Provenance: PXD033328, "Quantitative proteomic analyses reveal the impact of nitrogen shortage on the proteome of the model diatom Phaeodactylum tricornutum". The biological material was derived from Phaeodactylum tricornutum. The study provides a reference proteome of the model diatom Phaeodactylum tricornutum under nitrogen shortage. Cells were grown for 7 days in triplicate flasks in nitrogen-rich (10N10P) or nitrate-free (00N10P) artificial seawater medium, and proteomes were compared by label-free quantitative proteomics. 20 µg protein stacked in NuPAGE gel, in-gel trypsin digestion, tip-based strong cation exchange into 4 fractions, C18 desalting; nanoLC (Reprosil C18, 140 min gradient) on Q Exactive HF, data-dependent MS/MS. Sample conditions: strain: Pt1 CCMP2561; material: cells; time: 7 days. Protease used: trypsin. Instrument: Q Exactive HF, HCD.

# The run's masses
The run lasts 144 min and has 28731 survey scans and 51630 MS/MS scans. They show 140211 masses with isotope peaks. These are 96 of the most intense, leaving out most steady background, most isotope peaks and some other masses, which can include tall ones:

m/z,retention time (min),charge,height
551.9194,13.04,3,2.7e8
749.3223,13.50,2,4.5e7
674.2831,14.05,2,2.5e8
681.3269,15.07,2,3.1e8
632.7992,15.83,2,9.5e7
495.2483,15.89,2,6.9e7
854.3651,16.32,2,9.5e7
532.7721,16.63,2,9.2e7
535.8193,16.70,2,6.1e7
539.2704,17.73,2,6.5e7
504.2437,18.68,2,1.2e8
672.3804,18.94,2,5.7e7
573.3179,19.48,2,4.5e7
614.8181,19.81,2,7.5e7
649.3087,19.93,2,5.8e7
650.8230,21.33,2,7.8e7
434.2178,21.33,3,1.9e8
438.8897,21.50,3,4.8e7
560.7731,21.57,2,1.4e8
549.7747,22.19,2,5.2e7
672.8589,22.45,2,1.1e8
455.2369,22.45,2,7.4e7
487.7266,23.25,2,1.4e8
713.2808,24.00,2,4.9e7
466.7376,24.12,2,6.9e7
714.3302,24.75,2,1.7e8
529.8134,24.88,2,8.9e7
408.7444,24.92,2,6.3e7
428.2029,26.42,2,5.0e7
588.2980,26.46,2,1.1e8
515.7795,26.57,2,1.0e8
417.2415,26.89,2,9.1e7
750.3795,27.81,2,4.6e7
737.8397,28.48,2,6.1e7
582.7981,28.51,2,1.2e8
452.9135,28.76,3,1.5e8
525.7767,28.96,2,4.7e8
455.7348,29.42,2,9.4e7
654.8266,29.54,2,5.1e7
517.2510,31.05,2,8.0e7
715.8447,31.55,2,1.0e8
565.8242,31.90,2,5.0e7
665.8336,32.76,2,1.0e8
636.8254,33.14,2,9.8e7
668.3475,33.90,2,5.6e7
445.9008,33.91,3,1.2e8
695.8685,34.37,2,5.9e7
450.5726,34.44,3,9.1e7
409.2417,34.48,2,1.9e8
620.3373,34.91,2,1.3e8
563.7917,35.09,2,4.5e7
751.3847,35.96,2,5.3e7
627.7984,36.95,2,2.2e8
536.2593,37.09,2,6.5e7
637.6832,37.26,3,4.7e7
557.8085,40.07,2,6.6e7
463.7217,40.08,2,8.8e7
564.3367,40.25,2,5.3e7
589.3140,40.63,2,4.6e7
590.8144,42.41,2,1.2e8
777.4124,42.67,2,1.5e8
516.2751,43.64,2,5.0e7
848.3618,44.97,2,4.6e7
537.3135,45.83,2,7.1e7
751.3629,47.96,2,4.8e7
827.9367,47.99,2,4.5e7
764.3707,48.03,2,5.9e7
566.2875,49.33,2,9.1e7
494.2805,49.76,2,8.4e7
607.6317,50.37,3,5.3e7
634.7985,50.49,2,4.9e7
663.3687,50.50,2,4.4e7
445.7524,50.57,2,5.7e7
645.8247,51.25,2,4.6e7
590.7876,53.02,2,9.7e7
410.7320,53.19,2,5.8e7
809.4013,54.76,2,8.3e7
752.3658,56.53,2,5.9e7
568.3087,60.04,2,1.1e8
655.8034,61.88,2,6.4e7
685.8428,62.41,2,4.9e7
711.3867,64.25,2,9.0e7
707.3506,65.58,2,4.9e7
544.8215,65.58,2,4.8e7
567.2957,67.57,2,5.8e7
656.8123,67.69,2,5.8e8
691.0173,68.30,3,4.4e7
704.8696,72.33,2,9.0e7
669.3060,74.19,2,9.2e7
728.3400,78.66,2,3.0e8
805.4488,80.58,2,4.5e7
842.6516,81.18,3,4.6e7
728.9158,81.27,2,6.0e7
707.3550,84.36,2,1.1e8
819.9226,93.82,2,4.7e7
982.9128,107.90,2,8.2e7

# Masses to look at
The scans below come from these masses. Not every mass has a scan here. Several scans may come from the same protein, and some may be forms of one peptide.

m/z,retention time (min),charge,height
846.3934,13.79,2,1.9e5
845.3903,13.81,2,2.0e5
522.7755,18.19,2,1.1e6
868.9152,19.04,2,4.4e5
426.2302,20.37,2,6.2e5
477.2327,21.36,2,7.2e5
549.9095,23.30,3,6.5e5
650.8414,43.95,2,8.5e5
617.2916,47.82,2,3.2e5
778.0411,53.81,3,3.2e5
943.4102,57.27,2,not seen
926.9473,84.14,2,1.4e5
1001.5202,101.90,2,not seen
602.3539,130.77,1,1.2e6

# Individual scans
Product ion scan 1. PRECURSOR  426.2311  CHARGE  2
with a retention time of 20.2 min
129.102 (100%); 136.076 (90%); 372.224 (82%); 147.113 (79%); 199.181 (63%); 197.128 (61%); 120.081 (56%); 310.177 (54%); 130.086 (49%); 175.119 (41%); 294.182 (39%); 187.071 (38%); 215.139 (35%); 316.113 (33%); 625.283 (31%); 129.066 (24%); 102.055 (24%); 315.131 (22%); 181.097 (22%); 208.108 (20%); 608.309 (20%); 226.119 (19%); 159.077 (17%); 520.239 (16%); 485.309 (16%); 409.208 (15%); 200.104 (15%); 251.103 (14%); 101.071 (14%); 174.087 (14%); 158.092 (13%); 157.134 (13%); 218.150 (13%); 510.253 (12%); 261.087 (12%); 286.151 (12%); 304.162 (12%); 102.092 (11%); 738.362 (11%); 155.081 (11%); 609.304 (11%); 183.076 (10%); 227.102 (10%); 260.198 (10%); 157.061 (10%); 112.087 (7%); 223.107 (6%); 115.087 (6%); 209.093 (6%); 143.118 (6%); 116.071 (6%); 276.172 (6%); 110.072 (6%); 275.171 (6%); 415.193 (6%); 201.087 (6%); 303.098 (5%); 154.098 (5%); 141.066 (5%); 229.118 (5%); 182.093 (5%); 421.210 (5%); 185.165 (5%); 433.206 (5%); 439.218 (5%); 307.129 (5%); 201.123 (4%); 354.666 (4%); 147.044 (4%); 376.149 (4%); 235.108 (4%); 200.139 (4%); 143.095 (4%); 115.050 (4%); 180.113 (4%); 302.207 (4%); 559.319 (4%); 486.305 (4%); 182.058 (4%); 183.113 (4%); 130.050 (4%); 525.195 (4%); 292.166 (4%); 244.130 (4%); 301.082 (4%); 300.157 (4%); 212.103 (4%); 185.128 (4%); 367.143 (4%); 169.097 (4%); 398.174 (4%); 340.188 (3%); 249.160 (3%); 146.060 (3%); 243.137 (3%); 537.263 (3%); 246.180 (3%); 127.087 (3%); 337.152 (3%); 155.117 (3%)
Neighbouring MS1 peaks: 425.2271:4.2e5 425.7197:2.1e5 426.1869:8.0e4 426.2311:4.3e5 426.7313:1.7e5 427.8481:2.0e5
Possible identities:
#1 LIDAEYK	99%
Source protein: Chromatin assembly factor subunit c (NURF-55, B7FR44)
Ions assigned: 129.10 is y1-H2O; 136.08 is imm. Y; 147.11 is y1; 199.18 is a2; 310.18 is y2; 130.09 is y1-NH3; 316.11 is internal-DAE; 625.28 is y5; 102.06 is imm. E; 510.25 is y4; 738.36 is y6; 421.21 is y3-H2O; 439.22 is y3; 292.17 is y2-H2O; 300.16 is internal-IDA

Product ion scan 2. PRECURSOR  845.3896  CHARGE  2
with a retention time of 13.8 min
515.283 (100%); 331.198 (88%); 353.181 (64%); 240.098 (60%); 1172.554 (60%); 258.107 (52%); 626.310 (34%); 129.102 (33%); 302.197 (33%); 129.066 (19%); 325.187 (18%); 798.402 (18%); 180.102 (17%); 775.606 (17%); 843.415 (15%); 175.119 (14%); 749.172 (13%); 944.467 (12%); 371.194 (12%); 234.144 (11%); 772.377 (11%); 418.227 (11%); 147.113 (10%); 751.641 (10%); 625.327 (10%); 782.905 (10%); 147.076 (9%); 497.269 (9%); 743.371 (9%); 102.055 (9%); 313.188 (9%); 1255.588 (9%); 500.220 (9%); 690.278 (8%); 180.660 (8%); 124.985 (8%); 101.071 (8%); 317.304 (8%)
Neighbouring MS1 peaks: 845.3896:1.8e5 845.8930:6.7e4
Possible identities:
#1 EQLM(ox)GGNTAEQPSPSK	99%
Source protein: a variant or close relative of CRAL-TRIO domain-containing protein (PHATRDRAFT_42504, B7FRI5)
Ions assigned: 515.28 is y5; 331.20 is y3; 353.18 is b3-H2O; 240.10 is b2-H2O; 1172.55 is y12; 258.11 is b2; 626.31 is y6-NH3; 129.10 is y1-H2O; 843.42 is y8; 944.47 is y9; 371.19 is b3; 234.14 is y2; 772.38 is y7; 418.23 is y4; 147.11 is y1; 625.33 is y6-H2O; 497.27 is y5-H2O; 102.06 is a1; 313.19 is y3-H2O; 1255.59 is y13-CH4SO; 500.22 is b4-H2O; 101.07 is imm. Q

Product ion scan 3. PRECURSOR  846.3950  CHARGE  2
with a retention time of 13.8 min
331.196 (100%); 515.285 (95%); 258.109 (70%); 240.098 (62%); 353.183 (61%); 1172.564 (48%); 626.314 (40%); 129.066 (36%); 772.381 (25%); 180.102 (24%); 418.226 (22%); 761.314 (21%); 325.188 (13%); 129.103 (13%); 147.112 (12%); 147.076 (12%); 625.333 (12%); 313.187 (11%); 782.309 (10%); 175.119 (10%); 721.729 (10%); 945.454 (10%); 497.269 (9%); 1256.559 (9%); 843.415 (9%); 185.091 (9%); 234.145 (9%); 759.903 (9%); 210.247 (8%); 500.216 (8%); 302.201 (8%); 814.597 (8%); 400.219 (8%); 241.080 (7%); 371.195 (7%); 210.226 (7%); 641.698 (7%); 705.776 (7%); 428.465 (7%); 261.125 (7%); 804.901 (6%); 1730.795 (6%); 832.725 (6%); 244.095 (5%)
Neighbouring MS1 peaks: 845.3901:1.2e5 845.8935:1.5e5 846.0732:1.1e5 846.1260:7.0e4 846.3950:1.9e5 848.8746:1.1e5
Possible identities:
#1 EQLM(ox)GGNTAEQPSPSK with an M+2 precursor	99%
Source protein: a variant or close relative of CRAL-TRIO domain-containing protein (PHATRDRAFT_42504, B7FRI5)
Ions assigned: 331.20 is y3; 515.29 is y5; 258.11 is b2; 240.10 is b2-H2O; 353.18 is b3-H2O; 1172.56 is y12; 626.31 is y6-NH3; 772.38 is y7; 418.23 is y4; 129.10 is y1-H2O; 147.11 is y1; 625.33 is y6-H2O; 313.19 is y3-H2O; 497.27 is y5-H2O; 843.42 is y8; 185.09 is internal-PS; 234.15 is y2; 500.22 is b4-H2O; 400.22 is y4-H2O; 241.08 is b2-NH3; 371.20 is b3; 261.13 is internal-LM(ox)

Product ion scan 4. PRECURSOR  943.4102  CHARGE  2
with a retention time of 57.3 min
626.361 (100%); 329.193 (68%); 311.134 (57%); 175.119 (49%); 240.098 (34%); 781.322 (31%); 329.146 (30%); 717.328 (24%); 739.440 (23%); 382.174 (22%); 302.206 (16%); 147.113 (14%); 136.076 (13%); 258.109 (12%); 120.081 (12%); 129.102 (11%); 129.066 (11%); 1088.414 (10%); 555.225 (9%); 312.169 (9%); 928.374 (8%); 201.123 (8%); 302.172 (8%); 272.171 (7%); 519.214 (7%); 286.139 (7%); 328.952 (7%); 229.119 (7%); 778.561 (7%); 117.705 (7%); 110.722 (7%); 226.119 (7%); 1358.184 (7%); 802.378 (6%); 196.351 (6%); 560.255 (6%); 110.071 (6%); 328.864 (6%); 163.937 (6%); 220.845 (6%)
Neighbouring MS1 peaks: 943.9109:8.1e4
Possible identities:
#1 EQAAVDAIC(cam)FPETM(ox)C(cam)K	90%
Source protein: CRAL-TRIO domain-containing protein (PHATRDRAFT_42504, B7FRI5)
Ions assigned: 311.13 is b3-H2O; 240.10 is b2-H2O; 781.32 is y6; 329.15 is b3; 717.33 is y6-CH4SO; 382.17 is b4-H2O; 147.11 is y1; 258.11 is b2; 120.08 is imm. F; 129.10 is y1-H2O; 1088.41 is y8; 555.23 is y4; 928.37 is y7; 286.14 is internal-AVD

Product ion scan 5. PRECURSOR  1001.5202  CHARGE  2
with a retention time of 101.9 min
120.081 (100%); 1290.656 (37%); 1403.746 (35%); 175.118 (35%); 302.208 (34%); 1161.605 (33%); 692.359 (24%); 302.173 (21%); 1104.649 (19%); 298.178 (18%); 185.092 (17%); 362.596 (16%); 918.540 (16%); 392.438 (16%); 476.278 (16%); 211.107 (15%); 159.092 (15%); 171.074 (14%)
Possible identities:
#1 ETAPSLLENELLSETSLR	90%
Source protein: THIF-type NAD/FAD binding fold domain-containing protein (PTTT1_LOCUS36280, A0A8J9SC52)
Ions assigned: 1290.66 is y11; 1403.75 is y12; 175.12 is y1; 1161.61 is y10; 692.36 is y6; 302.17 is internal-TSL; 298.18 is internal-PSL; 185.09 is internal-PS; 918.54 is y8; 476.28 is y4

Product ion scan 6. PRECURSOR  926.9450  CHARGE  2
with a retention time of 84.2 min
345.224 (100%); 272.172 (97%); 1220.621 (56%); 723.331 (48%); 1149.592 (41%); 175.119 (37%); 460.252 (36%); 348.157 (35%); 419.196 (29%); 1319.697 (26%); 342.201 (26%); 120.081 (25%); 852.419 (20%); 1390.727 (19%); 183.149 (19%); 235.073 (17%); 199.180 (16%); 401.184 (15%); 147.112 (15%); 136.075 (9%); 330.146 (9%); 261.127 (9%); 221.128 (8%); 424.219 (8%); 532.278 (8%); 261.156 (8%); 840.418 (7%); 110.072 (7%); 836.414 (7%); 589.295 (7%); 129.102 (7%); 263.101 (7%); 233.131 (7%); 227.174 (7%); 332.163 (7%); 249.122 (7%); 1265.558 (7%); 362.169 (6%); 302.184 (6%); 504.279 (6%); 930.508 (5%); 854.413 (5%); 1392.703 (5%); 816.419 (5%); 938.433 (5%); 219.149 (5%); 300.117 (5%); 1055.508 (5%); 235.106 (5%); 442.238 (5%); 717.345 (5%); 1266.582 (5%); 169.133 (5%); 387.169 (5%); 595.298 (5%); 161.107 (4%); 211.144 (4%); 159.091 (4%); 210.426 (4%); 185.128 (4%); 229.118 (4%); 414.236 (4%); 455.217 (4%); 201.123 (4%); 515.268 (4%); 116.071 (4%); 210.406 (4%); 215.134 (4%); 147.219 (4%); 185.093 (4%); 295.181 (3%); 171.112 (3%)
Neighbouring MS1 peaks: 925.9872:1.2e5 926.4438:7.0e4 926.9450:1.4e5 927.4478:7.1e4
Possible identities:
#1 LLDFVDADQLPSDYGGK	90%
Source protein: CRAL-TRIO domain-containing protein (PHATRDRAFT_42504, B7FRI5)
Ions assigned: 723.33 is y7; 342.20 is b3; 120.08 is imm. F; 199.18 is a2; 147.11 is y1; 136.08 is imm. Y; 424.22 is y4; 261.16 is y3; 836.41 is y8; 129.10 is y1-H2O; 227.17 is b2; 1265.56 is y12

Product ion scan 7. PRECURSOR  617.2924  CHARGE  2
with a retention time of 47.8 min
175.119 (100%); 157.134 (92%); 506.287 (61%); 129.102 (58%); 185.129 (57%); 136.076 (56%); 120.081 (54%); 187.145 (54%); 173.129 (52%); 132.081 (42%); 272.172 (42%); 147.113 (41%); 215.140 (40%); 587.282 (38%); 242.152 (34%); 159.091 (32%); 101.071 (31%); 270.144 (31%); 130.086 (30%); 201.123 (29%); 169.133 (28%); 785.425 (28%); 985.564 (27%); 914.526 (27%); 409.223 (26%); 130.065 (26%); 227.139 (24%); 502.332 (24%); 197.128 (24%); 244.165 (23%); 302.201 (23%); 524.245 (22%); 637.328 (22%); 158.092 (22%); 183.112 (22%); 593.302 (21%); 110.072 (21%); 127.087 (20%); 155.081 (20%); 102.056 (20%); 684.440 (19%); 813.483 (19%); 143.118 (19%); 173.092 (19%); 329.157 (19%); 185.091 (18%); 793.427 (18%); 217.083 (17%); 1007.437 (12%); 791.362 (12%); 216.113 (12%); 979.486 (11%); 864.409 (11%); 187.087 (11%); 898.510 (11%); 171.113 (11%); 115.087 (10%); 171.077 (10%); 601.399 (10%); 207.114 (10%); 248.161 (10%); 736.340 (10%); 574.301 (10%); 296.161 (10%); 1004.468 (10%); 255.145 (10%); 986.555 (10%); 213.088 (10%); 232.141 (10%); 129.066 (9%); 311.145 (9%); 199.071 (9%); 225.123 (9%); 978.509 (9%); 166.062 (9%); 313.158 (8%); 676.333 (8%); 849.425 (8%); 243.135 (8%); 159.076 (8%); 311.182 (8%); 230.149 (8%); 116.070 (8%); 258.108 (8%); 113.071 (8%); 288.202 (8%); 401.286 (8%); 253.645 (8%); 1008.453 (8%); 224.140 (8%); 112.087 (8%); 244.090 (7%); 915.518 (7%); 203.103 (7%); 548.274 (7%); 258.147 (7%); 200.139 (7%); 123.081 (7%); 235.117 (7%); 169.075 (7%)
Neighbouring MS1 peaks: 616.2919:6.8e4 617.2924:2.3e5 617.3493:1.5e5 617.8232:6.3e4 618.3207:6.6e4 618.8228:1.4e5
Possible identities:
#1 (ac)-ALSEDQNWTK	90%
Source protein: CRAL-TRIO domain-containing protein (PHATRDRAFT_42504, B7FRI5)
Ions assigned: 129.10 is y1-H2O; 147.11 is y1; 159.09 is imm. W; 101.07 is imm. Q; 130.09 is y1-NH3; 227.14 is b2; 102.06 is imm. E; 1007.44 is y8; 791.36 is y6; 248.16 is y2; 296.16 is b3-H2O; 676.33 is y5; 230.15 is y2-H2O; 548.27 is y4

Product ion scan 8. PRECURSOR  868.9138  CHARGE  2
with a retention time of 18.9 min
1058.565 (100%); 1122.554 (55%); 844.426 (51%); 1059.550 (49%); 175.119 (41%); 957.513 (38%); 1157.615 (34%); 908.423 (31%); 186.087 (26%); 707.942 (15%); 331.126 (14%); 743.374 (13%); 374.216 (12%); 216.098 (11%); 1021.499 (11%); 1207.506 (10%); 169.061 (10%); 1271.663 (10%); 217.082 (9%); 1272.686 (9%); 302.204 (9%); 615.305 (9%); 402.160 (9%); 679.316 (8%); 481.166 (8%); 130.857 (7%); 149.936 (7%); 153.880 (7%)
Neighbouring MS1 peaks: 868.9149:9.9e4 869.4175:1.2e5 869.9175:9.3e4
Possible identities:
#1 GQDTNVTLTQSM(ox)AGAAR	99%
Source protein: CRAL-TRIO domain-containing protein (PHATRDRAFT_42504, B7FRI5)
Ions assigned: 1122.55 is y11; 844.43 is y9-CH4SO; 175.12 is y1; 957.51 is y10-CH4SO; 908.42 is y9; 186.09 is b2; 331.13 is internal-DTN; 743.37 is y8-CH4SO; 374.22 is y4; 1021.50 is y10; 169.06 is b2-NH3; 1271.66 is y13-CH4SO; 402.16 is b4; 679.32 is y7

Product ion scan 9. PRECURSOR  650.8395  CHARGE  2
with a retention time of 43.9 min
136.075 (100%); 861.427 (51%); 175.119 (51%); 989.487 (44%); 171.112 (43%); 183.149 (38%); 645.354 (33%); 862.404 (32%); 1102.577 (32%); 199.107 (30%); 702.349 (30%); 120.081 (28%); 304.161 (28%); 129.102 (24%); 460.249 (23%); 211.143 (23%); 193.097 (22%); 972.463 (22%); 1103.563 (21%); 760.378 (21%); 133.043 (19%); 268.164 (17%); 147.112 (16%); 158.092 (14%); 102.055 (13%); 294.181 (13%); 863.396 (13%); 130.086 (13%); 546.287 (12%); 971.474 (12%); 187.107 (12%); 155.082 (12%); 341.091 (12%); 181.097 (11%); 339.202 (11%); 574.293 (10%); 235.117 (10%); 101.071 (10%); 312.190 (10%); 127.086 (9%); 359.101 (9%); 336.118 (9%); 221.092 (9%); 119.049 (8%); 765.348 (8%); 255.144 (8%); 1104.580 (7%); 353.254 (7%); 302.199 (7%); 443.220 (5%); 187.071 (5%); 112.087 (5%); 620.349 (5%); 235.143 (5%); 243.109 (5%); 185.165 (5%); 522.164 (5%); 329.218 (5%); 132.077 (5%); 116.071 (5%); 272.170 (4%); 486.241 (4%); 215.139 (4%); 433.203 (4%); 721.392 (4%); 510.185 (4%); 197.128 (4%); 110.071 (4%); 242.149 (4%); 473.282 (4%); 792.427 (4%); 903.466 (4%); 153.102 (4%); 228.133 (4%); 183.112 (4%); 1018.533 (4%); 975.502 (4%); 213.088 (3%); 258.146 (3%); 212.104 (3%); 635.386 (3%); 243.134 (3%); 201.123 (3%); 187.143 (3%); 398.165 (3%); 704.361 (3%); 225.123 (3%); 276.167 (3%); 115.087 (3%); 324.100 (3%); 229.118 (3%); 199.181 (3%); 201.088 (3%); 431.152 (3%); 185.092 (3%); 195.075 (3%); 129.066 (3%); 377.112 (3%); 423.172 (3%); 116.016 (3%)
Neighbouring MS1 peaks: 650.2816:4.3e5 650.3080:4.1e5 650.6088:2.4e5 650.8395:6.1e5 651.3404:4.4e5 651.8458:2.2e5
Possible identities:
#1 TPLQTDVLEER	99%
Source protein: Chromatin assembly factor subunit c (NURF-55, B7FR44)
Ions assigned: 861.43 is y7; 175.12 is y1; 989.49 is y8; 171.11 is a2; 645.35 is y5; 1102.58 is y9; 199.11 is b2; 304.16 is y2; 972.46 is y8-NH3; 760.38 is y6; 158.09 is y1-NH3; 102.06 is imm. E; 294.18 is b3-H2O; 546.29 is y4; 971.47 is y8-H2O; 181.10 is b2-H2O; 339.20 is internal-PLQ; 101.07 is imm. Q; 312.19 is b3; 112.09 is imm. R-NH3; 486.24 is y8-H2O++; 433.20 is y3

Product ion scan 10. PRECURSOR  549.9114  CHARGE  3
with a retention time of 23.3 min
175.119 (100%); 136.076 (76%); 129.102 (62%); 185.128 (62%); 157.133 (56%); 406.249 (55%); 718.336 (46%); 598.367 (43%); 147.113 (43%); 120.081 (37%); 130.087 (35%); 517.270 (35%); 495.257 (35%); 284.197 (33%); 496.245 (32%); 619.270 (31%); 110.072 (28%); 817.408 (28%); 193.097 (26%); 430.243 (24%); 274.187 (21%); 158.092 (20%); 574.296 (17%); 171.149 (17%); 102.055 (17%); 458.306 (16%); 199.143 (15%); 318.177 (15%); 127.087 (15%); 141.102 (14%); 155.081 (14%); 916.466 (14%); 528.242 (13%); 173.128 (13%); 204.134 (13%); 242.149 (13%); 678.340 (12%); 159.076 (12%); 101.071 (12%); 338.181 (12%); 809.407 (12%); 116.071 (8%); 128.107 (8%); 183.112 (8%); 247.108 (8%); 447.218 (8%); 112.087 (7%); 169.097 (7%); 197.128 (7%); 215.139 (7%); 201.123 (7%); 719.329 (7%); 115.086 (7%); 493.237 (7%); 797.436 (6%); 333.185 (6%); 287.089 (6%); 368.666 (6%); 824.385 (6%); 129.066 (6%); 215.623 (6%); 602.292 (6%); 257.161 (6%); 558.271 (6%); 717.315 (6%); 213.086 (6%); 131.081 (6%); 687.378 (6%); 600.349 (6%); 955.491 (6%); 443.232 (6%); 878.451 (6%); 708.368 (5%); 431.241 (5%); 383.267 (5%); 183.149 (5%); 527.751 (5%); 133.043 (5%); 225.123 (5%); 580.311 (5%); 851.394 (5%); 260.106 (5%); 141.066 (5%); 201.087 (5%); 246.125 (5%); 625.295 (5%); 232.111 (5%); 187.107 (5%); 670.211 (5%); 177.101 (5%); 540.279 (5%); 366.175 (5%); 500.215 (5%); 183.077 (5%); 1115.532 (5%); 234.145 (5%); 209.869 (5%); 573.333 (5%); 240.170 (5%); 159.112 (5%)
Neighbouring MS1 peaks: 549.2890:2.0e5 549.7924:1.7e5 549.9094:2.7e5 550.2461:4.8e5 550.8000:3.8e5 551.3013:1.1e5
Possible identities:
#1 DGTC(cam)VC(cam)SASHDGLIR	75%
#2 something unlisted	25%
Source protein: WDR5-like beta-propeller domain-containing protein (PTTT1_LOCUS30766, A0A8J9X8D3), if the peptide is right
Ions assigned: 175.12 is y1; 110.07 is imm. H; 158.09 is y1-NH3; 458.31 is y4; 112.09 is imm. R-NH3; 797.44 is y7; 558.27 is y10++; 955.49 is y9; 133.04 is imm. C(cam); 1115.53 is y10; 573.33 is y5
Probably mixed in: AIVVVGDENGK, charge 2, m/z 550.80; its peaks: 147.11 is y1; 185.13 is b2; 204.13 is y2; 284.20 is b3; 318.18 is y3; 383.27 is b4; 447.22 is y4; 619.27 is y6; 718.34 is y7; 817.41 is y8

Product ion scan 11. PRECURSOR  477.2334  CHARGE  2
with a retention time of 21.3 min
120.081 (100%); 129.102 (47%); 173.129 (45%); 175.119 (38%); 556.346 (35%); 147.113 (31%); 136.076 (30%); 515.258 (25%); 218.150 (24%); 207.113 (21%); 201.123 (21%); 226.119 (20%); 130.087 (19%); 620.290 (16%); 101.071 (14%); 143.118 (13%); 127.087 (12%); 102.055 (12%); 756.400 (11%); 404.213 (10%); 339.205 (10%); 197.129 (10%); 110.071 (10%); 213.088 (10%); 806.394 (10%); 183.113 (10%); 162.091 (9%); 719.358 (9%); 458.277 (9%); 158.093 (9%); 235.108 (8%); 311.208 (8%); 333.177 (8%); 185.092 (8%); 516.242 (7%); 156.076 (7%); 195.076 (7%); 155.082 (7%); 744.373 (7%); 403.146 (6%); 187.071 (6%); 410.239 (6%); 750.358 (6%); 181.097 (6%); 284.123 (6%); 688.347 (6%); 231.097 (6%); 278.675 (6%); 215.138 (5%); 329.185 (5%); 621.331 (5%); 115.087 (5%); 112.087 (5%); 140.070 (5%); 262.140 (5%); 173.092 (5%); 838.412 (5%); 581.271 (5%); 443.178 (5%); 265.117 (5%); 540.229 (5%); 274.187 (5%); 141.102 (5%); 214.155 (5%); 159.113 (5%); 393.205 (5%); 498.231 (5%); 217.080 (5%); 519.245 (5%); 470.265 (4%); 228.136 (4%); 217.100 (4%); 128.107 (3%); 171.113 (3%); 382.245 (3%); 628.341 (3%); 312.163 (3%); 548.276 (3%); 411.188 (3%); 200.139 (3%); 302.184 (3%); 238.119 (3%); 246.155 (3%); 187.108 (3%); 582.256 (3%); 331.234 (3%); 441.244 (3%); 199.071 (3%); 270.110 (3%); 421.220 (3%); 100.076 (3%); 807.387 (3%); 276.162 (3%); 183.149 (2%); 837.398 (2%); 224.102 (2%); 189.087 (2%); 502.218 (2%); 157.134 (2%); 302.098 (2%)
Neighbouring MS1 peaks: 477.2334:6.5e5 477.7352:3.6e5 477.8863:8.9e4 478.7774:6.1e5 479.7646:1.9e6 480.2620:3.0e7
Possible identities:
#1 FSVTDADAK	99%
Source protein: CRAL-TRIO domain-containing protein (PHATRDRAFT_42504, B7FRI5)
Ions assigned: 120.08 is imm. F; 129.10 is y1-H2O; 147.11 is y1; 218.15 is y2; 207.11 is a2; 201.12 is y2-NH3; 130.09 is y1-NH3; 620.29 is y6; 404.21 is y4; 806.39 is y8; 719.36 is y7; 235.11 is b2; 333.18 is y3; 403.15 is internal-TDAD; 519.25 is y5; 217.10 is b2-H2O; 200.14 is y2-H2O; 502.22 is y5-NH3; 302.10 is internal-DAD

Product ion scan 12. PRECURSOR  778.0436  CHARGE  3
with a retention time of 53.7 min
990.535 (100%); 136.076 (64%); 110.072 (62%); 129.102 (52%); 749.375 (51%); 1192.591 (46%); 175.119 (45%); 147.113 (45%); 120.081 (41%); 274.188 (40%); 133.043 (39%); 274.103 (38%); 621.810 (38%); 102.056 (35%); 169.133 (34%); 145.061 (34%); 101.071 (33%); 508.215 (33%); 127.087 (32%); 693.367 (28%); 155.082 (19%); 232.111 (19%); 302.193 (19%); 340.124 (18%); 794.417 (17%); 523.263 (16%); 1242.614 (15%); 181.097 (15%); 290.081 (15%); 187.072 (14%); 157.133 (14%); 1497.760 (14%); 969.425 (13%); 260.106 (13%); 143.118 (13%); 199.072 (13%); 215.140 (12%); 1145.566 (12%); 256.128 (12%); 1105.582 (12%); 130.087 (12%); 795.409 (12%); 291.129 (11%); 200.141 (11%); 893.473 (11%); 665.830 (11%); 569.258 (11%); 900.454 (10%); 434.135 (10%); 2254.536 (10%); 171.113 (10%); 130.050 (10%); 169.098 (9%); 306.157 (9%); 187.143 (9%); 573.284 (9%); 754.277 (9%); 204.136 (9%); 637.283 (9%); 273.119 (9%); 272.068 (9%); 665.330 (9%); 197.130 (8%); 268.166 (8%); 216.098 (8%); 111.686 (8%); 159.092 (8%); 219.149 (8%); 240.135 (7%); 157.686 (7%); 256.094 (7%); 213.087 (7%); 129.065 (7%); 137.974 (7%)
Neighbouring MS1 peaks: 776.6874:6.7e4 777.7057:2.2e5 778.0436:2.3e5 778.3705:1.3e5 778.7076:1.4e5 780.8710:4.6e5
Possible identities:
#1 SGEC(cam)VSTLPAHSDPVTAVSFNR with an M+1 precursor	99%
Source protein: WDR5-like beta-propeller domain-containing protein (PTTT1_LOCUS30766, A0A8J9X8D3)
Ions assigned: 990.54 is y9; 110.07 is imm. H; 749.38 is y14++; 1192.59 is y11; 175.12 is y1; 120.08 is imm. F; 133.04 is imm. C(cam); 274.10 is b3; 102.06 is imm. E; 145.06 is b2; 508.22 is internal-PAHSD; 693.37 is y6; 340.12 is internal-HSD; 794.42 is y7; 523.26 is y4; 1497.76 is y14; 665.83 is y12++ M+1; 434.14 is b4; 306.16 is internal-PAH; 665.33 is y12++; 256.09 is b3-H2O

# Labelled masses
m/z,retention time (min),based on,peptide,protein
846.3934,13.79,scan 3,EQLM(ox)GGNTAEQPSPSK with an M+2 precursor,a variant or close relative of CRAL-TRIO domain-containing protein (B7FRI5)
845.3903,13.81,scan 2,EQLM(ox)GGNTAEQPSPSK,a variant or close relative of CRAL-TRIO domain-containing protein (B7FRI5)
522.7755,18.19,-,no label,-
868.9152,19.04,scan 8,GQDTNVTLTQSM(ox)AGAAR,CRAL-TRIO domain-containing protein (B7FRI5)
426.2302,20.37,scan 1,LIDAEYK,NURF-55
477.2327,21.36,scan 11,FSVTDADAK,CRAL-TRIO domain-containing protein (B7FRI5)
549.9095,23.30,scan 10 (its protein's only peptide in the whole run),DGTC(cam)VC(cam)SASHDGLIR (uncertain),"WDR5-like beta-propeller domain-containing protein (A0A8J9X8D3), if the peptide is right (rests on one peptide)"
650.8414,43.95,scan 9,TPLQTDVLEER,NURF-55
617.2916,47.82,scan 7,(ac)-ALSEDQNWTK,CRAL-TRIO domain-containing protein (B7FRI5)
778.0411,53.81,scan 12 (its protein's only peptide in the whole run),SGEC(cam)VSTLPAHSDPVTAVSFNR with an M+1 precursor,WDR5-like beta-propeller domain-containing protein (A0A8J9X8D3) (rests on one peptide)
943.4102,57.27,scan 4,EQAAVDAIC(cam)FPETM(ox)C(cam)K,CRAL-TRIO domain-containing protein (B7FRI5)
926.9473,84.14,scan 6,LLDFVDADQLPSDYGGK,CRAL-TRIO domain-containing protein (B7FRI5)
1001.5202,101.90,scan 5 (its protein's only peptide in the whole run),ETAPSLLENELLSETSLR,THIF-type NAD/FAD binding fold domain-containing protein (A0A8J9SC52) (rests on one peptide)
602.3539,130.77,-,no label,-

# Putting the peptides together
- Scans 1 and 9: 2 peptides of Chromatin assembly factor subunit c (NURF-55, B7FR44). These scans cover residues 25-42 of its 466 residues.
- Scans 2, 3, 4, 6, 7, 8 and 11: 6 peptides of CRAL-TRIO domain-containing protein (PHATRDRAFT_42504, B7FRI5) or of its close relatives.